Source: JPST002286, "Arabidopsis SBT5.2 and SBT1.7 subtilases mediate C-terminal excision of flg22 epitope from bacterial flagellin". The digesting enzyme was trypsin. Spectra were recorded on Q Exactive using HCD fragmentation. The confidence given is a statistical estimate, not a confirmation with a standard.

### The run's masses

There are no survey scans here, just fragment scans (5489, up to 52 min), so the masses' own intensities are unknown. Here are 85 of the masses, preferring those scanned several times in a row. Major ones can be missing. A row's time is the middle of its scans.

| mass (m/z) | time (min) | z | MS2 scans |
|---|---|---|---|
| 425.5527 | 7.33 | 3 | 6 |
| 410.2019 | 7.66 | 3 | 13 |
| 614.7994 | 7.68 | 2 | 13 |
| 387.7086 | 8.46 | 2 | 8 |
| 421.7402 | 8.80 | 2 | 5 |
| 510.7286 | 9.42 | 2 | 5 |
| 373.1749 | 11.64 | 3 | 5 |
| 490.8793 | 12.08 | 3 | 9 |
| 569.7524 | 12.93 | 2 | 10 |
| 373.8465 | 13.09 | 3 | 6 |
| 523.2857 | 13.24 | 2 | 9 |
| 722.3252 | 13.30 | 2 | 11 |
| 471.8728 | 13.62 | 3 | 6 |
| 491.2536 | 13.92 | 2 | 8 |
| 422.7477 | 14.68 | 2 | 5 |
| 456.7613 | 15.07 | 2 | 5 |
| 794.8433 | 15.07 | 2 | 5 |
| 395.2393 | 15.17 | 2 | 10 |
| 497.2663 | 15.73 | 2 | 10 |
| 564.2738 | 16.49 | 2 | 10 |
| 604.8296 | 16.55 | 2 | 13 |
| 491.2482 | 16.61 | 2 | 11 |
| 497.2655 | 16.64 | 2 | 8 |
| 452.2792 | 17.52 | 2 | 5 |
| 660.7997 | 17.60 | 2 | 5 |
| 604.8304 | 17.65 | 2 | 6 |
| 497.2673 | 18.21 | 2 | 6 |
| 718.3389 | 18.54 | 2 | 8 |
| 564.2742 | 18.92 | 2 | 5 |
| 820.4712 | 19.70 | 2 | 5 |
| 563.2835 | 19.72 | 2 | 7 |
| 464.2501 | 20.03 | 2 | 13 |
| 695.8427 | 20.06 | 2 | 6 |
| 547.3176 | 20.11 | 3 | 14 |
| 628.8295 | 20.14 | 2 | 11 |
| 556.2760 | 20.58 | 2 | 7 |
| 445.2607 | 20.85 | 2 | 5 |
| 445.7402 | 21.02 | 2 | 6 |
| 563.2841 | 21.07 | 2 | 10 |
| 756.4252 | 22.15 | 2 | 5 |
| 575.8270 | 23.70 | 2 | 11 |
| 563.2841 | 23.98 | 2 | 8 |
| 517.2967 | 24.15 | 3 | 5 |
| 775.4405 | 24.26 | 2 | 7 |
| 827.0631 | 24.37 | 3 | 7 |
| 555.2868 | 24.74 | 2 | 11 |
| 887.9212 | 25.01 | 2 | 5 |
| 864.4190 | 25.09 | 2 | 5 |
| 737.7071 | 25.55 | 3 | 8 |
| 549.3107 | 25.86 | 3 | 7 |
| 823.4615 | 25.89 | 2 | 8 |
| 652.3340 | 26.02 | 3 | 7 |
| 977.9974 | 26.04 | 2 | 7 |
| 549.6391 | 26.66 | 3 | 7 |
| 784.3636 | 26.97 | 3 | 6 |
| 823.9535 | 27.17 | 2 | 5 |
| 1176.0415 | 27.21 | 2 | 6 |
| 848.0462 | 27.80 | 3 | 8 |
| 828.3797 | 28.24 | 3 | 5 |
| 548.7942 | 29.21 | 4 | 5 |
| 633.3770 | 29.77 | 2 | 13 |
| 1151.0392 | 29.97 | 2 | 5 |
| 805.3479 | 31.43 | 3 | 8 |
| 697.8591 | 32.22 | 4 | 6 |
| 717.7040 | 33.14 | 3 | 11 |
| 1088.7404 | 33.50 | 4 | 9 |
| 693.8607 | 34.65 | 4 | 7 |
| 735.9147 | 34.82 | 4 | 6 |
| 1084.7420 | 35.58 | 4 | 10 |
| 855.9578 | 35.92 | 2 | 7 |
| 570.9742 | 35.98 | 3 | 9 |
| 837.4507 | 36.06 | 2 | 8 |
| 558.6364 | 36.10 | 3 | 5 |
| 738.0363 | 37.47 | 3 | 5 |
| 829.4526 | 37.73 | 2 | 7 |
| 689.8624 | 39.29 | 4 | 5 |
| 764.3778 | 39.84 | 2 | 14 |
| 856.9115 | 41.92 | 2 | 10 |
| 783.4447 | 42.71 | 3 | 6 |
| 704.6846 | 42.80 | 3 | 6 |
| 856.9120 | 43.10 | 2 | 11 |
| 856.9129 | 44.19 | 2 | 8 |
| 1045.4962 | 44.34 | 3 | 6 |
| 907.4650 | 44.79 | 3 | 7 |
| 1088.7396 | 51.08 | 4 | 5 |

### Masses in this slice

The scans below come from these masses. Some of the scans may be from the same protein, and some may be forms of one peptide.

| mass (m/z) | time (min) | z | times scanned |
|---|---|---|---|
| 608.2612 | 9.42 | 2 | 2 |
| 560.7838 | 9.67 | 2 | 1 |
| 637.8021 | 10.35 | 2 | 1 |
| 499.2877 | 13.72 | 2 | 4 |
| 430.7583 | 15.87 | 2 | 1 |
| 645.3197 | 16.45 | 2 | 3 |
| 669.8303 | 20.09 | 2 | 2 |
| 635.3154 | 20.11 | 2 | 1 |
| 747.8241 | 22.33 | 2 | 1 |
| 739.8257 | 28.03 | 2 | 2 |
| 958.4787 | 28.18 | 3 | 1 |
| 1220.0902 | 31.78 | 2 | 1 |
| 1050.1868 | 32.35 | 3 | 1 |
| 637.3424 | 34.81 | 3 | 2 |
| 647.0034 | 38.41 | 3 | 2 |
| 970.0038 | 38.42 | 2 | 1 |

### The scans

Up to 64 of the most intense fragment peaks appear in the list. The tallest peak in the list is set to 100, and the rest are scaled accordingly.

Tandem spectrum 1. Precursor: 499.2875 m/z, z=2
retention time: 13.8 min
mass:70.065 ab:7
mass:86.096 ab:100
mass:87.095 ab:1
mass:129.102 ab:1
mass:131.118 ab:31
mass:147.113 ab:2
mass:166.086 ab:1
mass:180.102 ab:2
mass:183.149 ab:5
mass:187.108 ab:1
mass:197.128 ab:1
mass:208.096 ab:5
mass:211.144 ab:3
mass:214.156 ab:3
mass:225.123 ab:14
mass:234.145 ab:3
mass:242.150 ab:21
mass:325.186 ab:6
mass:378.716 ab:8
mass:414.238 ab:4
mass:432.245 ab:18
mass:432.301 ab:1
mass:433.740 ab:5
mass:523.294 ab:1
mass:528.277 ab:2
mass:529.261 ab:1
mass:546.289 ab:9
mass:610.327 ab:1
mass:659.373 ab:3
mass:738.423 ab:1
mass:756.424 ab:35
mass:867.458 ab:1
First choice: IQPLNPTSK (confidence 99%)
Explained peaks: {"y1": 147.113, "y2": 234.145, "y4": 432.245, "y5": 546.289, "y6": 659.373, "y7": 756.424, "y7^2": 378.716, "b2": 242.150, "y1-H2O": 129.102, "y4-H2O": 414.238, "y5-H2O": 528.277, "y5-NH3": 529.261, "y8-NH3": 867.458, "y8-H2O^2": 433.740, "b2-NH3": 225.123, "a2": 214.156, "internal PL-CO": 183.149, "internal PL": 211.144, "internal PLN": 325.186, "immonium P": 70.065, "immonium L/I": 86.096}

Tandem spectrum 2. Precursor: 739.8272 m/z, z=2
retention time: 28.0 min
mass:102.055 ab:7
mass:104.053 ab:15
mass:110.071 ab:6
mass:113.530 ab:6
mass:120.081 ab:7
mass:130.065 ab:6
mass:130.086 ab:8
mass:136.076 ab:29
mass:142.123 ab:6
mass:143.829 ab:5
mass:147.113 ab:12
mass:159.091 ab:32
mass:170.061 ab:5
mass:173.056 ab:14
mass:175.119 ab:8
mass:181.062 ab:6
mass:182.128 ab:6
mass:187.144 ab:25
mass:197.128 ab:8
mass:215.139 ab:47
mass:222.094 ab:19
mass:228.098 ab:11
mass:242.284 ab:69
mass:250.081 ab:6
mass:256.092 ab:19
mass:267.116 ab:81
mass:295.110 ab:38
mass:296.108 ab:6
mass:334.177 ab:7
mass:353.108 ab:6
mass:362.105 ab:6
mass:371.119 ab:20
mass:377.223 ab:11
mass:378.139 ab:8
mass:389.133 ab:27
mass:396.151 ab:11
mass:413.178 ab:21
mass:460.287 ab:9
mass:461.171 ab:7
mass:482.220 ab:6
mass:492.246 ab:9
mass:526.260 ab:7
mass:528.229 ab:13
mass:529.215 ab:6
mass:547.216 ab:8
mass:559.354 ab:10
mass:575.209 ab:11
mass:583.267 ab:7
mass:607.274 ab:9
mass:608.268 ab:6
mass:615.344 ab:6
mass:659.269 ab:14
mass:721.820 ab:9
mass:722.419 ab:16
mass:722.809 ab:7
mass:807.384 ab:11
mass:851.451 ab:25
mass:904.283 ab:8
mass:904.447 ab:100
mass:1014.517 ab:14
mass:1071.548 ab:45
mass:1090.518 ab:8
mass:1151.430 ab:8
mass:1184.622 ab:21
First choice: DGTDWPTVDDMVK (confidence 99%)
Explained peaks: {"y1": 147.113, "y3": 377.223, "y4": 492.246, "y5": 607.274, "y7": 807.384, "y8": 904.447, "y9": 1090.518, "b2": 173.056, "b4": 389.133, "b5": 575.209, "y1-NH3": 130.086, "b3-H2O": 256.092, "b4-H2O": 371.119, "a5": 547.216, "internal VDDM": 461.171, "internal PTVDD": 528.229, "internal PTVDDM": 659.269, "immonium M": 104.053, "immonium W": 159.091}

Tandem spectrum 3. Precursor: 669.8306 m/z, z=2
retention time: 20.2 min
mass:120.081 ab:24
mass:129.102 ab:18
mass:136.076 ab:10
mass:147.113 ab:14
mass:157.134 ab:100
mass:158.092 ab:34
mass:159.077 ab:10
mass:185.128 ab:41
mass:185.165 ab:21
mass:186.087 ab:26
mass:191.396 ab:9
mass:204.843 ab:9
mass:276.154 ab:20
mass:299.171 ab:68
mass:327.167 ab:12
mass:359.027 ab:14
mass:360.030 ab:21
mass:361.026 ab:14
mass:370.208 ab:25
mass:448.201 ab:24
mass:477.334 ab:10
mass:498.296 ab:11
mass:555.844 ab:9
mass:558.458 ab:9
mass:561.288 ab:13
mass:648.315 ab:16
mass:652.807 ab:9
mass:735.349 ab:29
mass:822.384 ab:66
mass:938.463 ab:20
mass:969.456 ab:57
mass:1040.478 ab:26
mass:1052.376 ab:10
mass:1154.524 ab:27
First choice: AINAFSSSLGDEK (confidence 99%)
Explained peaks: {"y1": 147.113, "y2": 276.154, "y4": 448.201, "y5": 561.288, "y6": 648.315, "y7": 735.349, "y8": 822.384, "y9": 969.456, "y10": 1040.478, "y11": 1154.524, "b2": 185.128, "b3": 299.171, "b4": 370.208, "y1-H2O": 129.102, "a2": 157.134, "internal NA-CO": 158.092, "internal NA": 186.087, "immonium F": 120.081}

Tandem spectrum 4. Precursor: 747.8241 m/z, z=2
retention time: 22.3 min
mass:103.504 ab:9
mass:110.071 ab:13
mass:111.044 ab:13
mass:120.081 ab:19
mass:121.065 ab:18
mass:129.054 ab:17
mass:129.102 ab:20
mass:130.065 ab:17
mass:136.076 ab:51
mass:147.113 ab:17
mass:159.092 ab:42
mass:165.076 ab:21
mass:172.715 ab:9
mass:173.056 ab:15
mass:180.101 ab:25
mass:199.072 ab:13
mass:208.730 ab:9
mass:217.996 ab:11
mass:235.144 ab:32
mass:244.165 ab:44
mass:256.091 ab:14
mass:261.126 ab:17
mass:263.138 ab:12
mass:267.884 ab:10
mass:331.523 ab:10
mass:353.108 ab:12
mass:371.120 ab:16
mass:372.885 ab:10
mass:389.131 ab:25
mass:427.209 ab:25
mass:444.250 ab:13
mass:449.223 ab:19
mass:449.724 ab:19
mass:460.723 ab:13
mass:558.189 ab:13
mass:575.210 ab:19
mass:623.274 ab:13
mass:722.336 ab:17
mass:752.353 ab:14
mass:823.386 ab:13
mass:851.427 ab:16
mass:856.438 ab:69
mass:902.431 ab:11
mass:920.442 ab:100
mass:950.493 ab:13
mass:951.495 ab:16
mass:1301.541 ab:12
Compared with scan 2, this peptide measures about 15.99 Da heavier. Shared peaks include scan 2's b2, b4, b5 and y1. Shifted by that mass: scan 2's y5 to 623.274, y7 to 823.386, y8 to 920.442.
First choice: DGTDWPTVDDM[+15.9949]VK (confidence 99%)
Explained peaks: {"y1": 147.113, "y5": 623.274, "y6": 722.336, "y7": 823.386, "y8": 920.442, "y8^2": 460.723, "b2": 173.056, "b4": 389.131, "b5": 575.210, "y1-H2O": 129.102, "y8-CH4SO": 856.438, "y8-H2O": 902.431, "b3-H2O": 256.091, "b4-H2O": 371.120, "immonium W": 159.092}

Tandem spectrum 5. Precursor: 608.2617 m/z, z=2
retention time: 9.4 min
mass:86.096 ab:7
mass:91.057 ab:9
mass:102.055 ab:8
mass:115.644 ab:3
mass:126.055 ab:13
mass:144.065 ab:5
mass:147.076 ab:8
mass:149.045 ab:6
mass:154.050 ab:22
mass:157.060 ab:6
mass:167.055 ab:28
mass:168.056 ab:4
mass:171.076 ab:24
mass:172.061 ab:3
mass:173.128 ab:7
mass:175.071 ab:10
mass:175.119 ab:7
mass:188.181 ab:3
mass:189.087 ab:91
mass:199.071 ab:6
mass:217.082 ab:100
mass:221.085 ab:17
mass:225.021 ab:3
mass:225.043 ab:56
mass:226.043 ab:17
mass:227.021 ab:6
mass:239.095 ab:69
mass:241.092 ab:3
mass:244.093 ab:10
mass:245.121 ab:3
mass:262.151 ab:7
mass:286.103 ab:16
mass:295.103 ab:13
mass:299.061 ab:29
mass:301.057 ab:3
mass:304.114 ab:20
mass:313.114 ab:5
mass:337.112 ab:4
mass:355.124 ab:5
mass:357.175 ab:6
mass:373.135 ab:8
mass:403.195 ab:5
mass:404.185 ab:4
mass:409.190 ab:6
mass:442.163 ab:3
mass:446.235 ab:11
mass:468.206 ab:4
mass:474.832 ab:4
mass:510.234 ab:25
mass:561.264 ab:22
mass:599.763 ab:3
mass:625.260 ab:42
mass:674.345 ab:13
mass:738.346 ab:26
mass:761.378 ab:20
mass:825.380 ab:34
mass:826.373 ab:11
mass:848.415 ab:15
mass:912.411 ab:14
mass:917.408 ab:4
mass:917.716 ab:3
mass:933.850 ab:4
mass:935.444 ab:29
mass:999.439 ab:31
First choice: SESSSLDTM[+15.9949]SR (confidence 99%)
Explained peaks: {"y1": 175.119, "y2": 262.151, "y3": 409.190, "y4": 510.234, "y5": 625.260, "y6": 738.346, "y7": 825.380, "y8": 912.411, "y9": 999.439, "b2": 217.082, "b3": 304.114, "y2-NH3": 245.121, "y4-CH4SO": 446.235, "y5-CH4SO": 561.264, "y6-CH4SO": 674.345, "y7-CH4SO": 761.378, "y7-H2O^2": 404.185, "y8-CH4SO": 848.415, "y9-CH4SO": 935.444, "b2-H2O": 199.071, "b3-H2O": 286.103, "b4-H2O": 373.135, "a2": 189.087, "internal SS-CO": 147.076, "internal SS-H2O": 157.060, "internal SS": 175.071, "immonium L/I": 86.096, "immonium E": 102.055}

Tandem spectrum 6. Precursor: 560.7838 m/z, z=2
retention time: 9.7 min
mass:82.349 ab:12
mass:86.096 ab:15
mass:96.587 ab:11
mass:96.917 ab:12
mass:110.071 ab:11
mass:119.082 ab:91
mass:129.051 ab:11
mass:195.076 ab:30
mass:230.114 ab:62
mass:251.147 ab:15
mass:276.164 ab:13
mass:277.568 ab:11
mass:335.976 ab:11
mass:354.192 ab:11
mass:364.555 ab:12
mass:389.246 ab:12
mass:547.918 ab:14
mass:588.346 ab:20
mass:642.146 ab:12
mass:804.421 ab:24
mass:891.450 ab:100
First choice: TQSTDQALTR (confidence 99%)
Explained peaks: {"y2": 276.164, "y3": 389.246, "y5": 588.346, "y7": 804.421, "y8": 891.450, "b2": 230.114, "immonium L/I": 86.096}

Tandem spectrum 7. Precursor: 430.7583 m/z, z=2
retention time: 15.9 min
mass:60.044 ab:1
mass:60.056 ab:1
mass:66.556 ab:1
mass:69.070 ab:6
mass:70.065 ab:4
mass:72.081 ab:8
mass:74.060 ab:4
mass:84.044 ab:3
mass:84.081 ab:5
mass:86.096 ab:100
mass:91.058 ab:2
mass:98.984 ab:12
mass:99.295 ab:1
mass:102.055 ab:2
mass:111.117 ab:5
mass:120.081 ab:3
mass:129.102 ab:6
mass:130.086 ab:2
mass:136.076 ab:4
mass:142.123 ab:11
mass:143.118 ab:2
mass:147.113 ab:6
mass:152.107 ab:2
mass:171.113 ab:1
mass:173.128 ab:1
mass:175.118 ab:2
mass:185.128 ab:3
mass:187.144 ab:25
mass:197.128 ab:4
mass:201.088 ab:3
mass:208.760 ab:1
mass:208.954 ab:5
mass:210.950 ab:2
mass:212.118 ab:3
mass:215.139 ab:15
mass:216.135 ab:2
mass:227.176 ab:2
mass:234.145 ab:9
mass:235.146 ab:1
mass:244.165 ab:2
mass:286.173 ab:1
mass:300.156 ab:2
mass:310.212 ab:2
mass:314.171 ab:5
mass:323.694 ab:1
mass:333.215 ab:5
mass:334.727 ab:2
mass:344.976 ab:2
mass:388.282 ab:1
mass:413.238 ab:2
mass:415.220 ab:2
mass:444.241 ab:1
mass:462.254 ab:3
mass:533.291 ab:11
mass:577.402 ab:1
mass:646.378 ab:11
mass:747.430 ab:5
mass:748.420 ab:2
First choice: ITIAEVSK (confidence 99%)
Explained peaks: {"y1": 147.113, "y2": 234.145, "y3": 333.215, "y4": 462.254, "y5": 533.291, "y6": 646.378, "y6^2": 323.694, "y7": 747.430, "b2": 215.139, "y1-H2O": 129.102, "y1-NH3": 130.086, "y2-H2O": 216.135, "y4-H2O": 444.241, "b2-H2O": 197.128, "b3-H2O": 310.212, "a2": 187.144, "internal IA": 185.128, "internal AE": 201.088, "internal AEV": 300.156, "internal IAE": 314.171, "internal IAEV": 413.238, "internal TIAE": 415.220, "immonium S": 60.044, "immonium V": 72.081, "immonium T": 74.060, "immonium E-H2O": 84.044, "immonium K-NH3": 84.081, "immonium L/I": 86.096, "immonium E": 102.055}

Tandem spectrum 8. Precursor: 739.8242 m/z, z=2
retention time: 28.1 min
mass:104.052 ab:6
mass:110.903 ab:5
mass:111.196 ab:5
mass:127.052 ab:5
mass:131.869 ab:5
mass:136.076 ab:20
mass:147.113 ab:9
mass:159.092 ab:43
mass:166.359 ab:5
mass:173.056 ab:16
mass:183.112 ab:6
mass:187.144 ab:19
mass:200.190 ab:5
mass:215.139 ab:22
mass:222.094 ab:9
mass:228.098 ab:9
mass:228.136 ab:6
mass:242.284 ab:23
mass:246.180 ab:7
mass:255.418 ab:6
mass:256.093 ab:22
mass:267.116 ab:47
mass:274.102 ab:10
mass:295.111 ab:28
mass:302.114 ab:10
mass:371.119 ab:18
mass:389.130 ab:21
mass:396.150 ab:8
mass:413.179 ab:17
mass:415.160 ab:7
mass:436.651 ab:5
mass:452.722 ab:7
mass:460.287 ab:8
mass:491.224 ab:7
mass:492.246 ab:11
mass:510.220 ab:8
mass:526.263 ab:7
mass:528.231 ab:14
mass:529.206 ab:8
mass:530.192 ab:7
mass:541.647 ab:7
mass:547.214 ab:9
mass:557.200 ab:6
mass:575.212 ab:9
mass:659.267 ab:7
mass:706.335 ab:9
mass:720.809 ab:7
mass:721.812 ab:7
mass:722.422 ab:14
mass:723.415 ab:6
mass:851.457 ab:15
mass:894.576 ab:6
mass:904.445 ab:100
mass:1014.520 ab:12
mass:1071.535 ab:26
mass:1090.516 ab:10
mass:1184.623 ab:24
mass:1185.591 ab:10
The same precursor as scan 2 and at about the same time. The peaks in common include that scan's b2, b4, b5, y1, y4, y8 and y9.
First choice: DGTDWPTVDDMVK (confidence 99%)
Explained peaks: {"y1": 147.113, "y2": 246.180, "y4": 492.246, "y6": 706.335, "y8": 904.445, "y8^2": 452.722, "y9": 1090.516, "b2": 173.056, "b3": 274.102, "b4": 389.130, "b5": 575.212, "b3-H2O": 256.093, "b4-H2O": 371.119, "b5-H2O": 557.200, "a5": 547.214, "internal PTVDD": 528.231, "internal PTVDDM": 659.267, "immonium M": 104.052, "immonium W": 159.092}

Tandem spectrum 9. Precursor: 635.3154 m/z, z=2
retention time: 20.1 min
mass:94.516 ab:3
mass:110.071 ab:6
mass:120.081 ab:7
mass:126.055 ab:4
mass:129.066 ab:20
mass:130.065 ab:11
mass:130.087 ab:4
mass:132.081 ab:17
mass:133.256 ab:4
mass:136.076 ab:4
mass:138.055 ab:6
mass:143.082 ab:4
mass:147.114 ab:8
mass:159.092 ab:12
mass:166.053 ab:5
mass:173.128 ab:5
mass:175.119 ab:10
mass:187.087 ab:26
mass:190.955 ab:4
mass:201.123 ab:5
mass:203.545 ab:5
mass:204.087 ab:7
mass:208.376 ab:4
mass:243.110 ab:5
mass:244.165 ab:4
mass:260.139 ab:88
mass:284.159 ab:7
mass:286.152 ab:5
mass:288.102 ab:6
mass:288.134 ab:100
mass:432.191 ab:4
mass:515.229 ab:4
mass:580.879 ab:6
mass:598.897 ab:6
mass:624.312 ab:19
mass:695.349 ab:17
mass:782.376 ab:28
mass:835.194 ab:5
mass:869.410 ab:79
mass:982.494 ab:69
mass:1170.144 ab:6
First choice: TWLSSAGTYQR (confidence 99%)
Explained peaks: {"y1": 175.119, "y5": 624.312, "y6": 695.349, "y7": 782.376, "y8": 869.410, "y9": 982.494, "b2": 288.134, "y2-NH3": 286.152, "a2": 260.139, "internal AG": 129.066, "internal LS-CO": 173.128, "internal LS": 201.123, "immonium Y": 136.076, "immonium W": 159.092}

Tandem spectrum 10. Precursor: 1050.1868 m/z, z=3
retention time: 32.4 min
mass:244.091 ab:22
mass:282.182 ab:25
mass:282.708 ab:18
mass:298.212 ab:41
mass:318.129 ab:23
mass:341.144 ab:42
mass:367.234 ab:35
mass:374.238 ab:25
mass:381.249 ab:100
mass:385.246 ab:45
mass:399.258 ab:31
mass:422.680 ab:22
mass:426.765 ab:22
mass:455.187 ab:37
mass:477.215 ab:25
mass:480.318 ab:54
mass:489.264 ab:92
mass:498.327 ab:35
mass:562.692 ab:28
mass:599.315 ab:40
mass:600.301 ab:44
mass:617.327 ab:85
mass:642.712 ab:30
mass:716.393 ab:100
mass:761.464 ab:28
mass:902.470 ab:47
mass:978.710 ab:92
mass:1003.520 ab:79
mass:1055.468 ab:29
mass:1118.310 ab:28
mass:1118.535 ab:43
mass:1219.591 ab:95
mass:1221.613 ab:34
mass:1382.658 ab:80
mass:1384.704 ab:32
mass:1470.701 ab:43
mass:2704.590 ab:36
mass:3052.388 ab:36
First choice: VVVSLPNENLASAAADQSYTDTWVQDNIK (confidence 90%)
Explained peaks: {"y3": 374.238, "y4": 489.264, "y5": 617.327, "y6": 716.393, "y7": 902.470, "y8": 1003.520, "y9": 1118.535, "y10": 1219.591, "y11": 1382.658, "b3": 298.212, "b4": 385.246, "b5": 498.327, "y5-H2O": 599.315, "y5-NH3": 600.301, "b4-H2O": 367.234, "b5-H2O": 480.318, "internal NE": 244.091, "internal TDT": 318.129, "internal PNE": 341.144, "internal VVSL": 399.258, "internal PNEN": 455.187}

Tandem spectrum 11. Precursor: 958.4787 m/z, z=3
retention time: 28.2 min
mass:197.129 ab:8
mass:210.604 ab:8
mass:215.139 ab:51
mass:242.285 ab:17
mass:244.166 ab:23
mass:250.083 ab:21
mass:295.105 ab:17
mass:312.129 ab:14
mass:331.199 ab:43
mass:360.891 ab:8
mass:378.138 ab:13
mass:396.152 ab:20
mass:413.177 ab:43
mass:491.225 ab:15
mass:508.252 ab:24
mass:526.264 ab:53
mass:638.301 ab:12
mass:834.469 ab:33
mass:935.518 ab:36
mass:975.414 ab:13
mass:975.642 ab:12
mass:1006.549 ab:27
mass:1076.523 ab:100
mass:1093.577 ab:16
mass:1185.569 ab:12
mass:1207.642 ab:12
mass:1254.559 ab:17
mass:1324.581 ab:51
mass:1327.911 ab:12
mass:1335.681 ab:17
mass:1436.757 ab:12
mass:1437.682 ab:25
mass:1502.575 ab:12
First choice: YSWLTTHNSYAITGANSATGSFLVSPK (confidence 90%)
Explained peaks: {"y2": 244.166, "y3": 331.199, "y8": 834.469, "y9": 935.518, "y10": 1006.549, "y11": 1093.577, "y12": 1207.642, "y14": 1335.681, "y15": 1436.757, "b11": 1324.581, "b12": 1437.682}

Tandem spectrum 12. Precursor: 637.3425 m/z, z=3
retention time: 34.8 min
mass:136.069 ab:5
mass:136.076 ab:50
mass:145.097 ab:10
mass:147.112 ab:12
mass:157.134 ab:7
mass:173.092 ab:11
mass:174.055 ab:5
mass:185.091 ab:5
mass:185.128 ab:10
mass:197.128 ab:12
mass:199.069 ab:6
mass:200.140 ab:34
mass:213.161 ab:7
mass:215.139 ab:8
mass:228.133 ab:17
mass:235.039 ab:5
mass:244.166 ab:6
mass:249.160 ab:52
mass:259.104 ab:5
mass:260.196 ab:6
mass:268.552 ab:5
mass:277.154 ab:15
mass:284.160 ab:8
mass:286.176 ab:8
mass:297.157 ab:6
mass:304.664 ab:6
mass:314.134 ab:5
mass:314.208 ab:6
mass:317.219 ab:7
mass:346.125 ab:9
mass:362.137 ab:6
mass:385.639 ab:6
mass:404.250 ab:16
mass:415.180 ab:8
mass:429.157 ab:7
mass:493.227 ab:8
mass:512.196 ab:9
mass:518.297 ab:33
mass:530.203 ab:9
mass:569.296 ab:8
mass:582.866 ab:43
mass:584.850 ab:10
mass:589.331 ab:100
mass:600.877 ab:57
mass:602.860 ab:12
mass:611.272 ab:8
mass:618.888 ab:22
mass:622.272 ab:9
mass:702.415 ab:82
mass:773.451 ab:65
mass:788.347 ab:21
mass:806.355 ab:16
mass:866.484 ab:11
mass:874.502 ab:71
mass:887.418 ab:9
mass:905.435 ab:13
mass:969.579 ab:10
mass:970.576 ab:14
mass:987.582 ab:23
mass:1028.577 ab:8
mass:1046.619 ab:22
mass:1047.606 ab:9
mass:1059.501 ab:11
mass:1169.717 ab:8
First choice: LYDTETTVLTALANSGIK (confidence 99%)
Explained peaks: {"y1": 147.112, "y2": 260.196, "y3": 317.219, "y4": 404.250, "y5": 518.297, "y6": 589.331, "y7": 702.415, "y8": 773.451, "y9": 874.502, "y10": 987.582, "b2": 277.154, "b4": 493.227, "b5": 622.272, "y10-H2O": 969.579, "b7-H2O": 806.355, "a2": 249.160, "internal TA-CO": 145.097, "internal AL-CO": 157.134, "internal TA": 173.092, "internal AL": 185.128, "internal LT-H2O": 197.128, "internal VL": 213.161, "internal LT": 215.139, "internal NSG": 259.104, "internal LTA": 286.176, "internal TVL": 314.208, "internal DTE": 346.125, "immonium Y": 136.076}

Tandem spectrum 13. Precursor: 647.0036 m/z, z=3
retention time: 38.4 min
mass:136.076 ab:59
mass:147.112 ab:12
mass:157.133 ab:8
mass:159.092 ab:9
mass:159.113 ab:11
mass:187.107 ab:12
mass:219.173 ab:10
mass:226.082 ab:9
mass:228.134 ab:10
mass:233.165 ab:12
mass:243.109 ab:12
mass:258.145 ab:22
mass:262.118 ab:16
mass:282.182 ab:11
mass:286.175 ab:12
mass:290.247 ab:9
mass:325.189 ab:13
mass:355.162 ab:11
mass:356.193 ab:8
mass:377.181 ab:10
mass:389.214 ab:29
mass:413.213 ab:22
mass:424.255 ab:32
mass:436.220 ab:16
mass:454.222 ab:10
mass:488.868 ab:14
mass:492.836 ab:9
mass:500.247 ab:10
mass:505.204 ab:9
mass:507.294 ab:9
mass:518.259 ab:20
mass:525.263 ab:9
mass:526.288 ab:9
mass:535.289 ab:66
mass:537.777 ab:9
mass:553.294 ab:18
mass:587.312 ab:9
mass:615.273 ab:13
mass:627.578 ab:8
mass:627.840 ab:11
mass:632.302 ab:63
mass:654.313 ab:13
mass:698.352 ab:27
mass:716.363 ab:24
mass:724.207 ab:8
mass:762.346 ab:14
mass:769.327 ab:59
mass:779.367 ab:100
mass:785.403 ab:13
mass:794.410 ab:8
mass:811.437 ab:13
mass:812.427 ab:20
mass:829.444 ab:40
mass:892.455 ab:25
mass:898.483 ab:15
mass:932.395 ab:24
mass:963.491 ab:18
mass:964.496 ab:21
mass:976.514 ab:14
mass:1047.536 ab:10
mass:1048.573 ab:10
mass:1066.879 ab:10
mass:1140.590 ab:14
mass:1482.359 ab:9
First choice: EPLNVYLFALFNENQK (confidence 99%)
Explained peaks: {"y1": 147.112, "y3": 389.214, "y4": 518.259, "y5": 632.302, "y6": 779.367, "y7": 892.455, "y8": 963.491, "b4": 454.222, "b5": 553.294, "b6": 716.363, "b7": 829.444, "b8": 976.514, "b9": 1047.536, "y2-NH3": 258.145, "y4-H2O": 500.247, "y5-NH3": 615.273, "y6-NH3": 762.346, "b4-H2O": 436.220, "b5-H2O": 535.289, "b6-H2O": 698.352, "b7-H2O": 811.437, "b7-NH3": 812.427, "internal LN": 228.134, "internal NQ": 243.109, "internal FN": 262.118, "internal PLN": 325.189, "internal NVY": 377.181, "internal PLNV": 424.255, "internal FNEN": 505.204, "immonium Y": 136.076, "y8+i": 964.496}

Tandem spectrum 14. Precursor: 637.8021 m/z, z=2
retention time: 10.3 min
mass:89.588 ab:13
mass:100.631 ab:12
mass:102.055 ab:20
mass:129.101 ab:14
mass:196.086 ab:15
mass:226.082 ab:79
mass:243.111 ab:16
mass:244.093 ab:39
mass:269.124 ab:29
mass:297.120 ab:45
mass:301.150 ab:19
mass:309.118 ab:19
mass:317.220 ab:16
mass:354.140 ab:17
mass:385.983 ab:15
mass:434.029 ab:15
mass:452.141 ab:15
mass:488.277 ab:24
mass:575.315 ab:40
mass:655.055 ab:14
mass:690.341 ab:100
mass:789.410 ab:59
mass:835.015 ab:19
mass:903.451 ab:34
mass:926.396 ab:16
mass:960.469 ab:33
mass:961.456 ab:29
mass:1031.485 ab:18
First choice: ENAGNVDSGNGLK (confidence 99%)
Explained peaks: {"y3": 317.220, "y5": 488.277, "y6": 575.315, "y7": 690.341, "y8": 789.410, "y9": 903.451, "y10": 960.469, "b2": 244.093, "y1-H2O": 129.101, "b2-H2O": 226.082, "b3-H2O": 297.120, "b4-H2O": 354.140, "a1": 102.055, "internal NAG": 243.111}

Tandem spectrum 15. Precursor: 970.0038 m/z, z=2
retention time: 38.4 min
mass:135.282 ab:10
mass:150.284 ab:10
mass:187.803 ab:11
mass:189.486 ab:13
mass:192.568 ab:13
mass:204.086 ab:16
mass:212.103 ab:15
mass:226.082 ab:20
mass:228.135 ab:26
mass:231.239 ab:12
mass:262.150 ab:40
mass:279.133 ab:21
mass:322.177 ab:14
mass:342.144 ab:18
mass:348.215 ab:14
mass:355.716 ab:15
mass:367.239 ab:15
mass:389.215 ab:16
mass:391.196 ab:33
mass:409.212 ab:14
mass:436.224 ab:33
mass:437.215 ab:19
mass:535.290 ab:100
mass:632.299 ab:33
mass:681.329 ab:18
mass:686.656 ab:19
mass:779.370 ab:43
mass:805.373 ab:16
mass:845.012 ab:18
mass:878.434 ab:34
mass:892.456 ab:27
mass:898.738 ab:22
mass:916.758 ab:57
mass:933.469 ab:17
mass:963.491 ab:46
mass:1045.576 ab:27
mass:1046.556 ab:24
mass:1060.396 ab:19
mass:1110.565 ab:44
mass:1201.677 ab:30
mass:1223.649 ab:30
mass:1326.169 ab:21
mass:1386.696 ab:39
The same neutral mass as scan 13, in a different charge state and at about the same time. Shared peaks include scan 13's y3, y5, y6, y7 and y8.
First choice: EPLNVYLFALFNENQK (confidence 99%)
Explained peaks: {"y3": 389.215, "y5": 632.299, "y6": 779.370, "y7": 892.456, "y8": 963.491, "y9": 1110.565, "y10": 1223.649, "y11": 1386.696, "b3-H2O": 322.177, "b4-H2O": 436.224, "b5-H2O": 535.290}

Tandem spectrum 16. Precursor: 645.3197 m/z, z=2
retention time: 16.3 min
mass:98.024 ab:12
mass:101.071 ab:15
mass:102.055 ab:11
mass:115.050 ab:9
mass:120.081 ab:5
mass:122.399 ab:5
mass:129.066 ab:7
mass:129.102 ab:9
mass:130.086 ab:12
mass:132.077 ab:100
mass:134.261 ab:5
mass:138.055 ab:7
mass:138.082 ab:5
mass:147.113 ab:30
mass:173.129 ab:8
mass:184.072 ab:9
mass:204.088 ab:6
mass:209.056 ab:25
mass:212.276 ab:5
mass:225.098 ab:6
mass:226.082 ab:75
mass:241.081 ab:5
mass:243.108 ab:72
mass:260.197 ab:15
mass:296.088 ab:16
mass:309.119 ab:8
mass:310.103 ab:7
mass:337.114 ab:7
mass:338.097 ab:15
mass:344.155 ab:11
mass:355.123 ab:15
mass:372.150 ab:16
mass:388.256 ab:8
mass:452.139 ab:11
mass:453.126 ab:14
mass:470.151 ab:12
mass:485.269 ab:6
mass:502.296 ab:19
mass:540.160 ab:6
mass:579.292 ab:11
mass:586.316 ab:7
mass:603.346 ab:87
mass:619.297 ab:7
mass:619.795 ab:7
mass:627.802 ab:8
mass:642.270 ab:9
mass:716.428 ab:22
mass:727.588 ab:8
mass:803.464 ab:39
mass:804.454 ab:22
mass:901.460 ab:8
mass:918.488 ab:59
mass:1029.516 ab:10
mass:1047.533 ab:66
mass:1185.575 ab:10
First choice: NQEDSITNQLK (confidence 99%)
Explained peaks: {"y1": 147.113, "y2": 260.197, "y3": 388.256, "y4": 502.296, "y5": 603.346, "y6": 716.428, "y7": 803.464, "y8": 918.488, "y9": 1047.533, "b2": 243.108, "b3": 372.150, "y1-H2O": 129.102, "y1-NH3": 130.086, "y4-NH3": 485.269, "y5-NH3": 586.316, "y8-NH3": 901.460, "y9-H2O": 1029.516, "y10-H2O^2": 579.292, "b2-H2O": 225.098, "b2-NH3": 226.082, "b3-NH3": 355.123, "b4-NH3": 470.151, "a3": 344.155, "immonium Q": 101.071, "immonium E": 102.055}

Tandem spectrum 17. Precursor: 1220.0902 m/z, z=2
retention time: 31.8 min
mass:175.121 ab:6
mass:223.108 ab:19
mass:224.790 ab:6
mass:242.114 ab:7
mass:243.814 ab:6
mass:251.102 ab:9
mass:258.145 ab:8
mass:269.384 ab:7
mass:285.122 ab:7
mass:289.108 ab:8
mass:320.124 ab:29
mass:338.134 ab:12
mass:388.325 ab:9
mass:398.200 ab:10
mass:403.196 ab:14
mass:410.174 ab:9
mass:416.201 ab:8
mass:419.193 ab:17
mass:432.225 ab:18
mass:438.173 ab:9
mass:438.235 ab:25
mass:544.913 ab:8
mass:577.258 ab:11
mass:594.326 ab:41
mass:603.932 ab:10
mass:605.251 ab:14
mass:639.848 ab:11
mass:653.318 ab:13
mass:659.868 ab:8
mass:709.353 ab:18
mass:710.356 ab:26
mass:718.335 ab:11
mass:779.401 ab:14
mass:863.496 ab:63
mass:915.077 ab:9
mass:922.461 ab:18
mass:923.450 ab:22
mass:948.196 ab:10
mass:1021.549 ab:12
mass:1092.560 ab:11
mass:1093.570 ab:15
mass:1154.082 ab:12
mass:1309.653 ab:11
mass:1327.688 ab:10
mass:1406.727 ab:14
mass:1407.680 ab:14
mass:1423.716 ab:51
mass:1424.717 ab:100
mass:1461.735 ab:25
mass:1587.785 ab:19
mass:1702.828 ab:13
First choice: no confident match

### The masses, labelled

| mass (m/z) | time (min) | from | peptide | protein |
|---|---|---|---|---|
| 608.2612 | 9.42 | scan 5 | SESSSLDTM[+15.9949]SR | C7A10.410 |
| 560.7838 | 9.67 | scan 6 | TQSTDQALTR | PME51 |
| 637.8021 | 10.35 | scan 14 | ENAGNVDSGNGLK | glucan endo-1,3-beta-D-glucosidase (A0A7G2FMP1) |
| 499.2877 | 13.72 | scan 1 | IQPLNPTSK | C7A10.410 |
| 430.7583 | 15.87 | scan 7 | ITIAEVSK | PME24 |
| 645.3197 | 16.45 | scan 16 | NQEDSITNQLK | C7A10.410 |
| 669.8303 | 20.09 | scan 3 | AINAFSSSLGDEK | PME24 |
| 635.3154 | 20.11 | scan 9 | TWLSSAGTYQR | PME24 |
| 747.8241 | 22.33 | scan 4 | DGTDWPTVDDM[+15.9949]VK | C7A10.410 |
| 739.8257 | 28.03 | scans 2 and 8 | DGTDWPTVDDMVK | C7A10.410 |
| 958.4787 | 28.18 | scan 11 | YSWLTTHNSYAITGANSATGSFLVSPK | C7A10.410 |
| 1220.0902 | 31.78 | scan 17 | unknown | - |
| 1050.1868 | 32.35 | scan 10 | VVVSLPNENLASAAADQSYTDTWVQDNIK | glucan endo-1,3-beta-D-glucosidase (A0A7G2FMP1) |
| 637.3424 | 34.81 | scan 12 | LYDTETTVLTALANSGIK | glucan endo-1,3-beta-D-glucosidase (A0A7G2FMP1) |
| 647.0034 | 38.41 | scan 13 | EPLNVYLFALFNENQK | glucan endo-1,3-beta-D-glucosidase (A0A7G2FMP1) |
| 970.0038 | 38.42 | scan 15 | EPLNVYLFALFNENQK | glucan endo-1,3-beta-D-glucosidase (A0A7G2FMP1) |

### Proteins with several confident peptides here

- Scans 1, 2, 4, 5, 8, 11 and 16: 5 peptides of MAP3K-like protein kinase (C7A10.410, O23190, Arabidopsis thaliana). These scans cover residues 371-379, 388-425, 516-528 and 574-584 of its 799 residues.
- Scans 3, 7 and 9: 3 peptides of Putative pectinesterase/pectinesterase inhibitor 24 (PME24, Q9SG77, Arabidopsis thaliana). These scans cover residues 108-128 and 170-180 of its 561 residues.
- Scans 10, 12, 13, 14 and 15: 4 peptides of glucan endo-1,3-beta-D-glucosidase (At5g55180, A0A7G2FMP1, Arabidopsis thaliana). These scans cover residues 58-104, 223-235 and 307-322 of its 460 residues.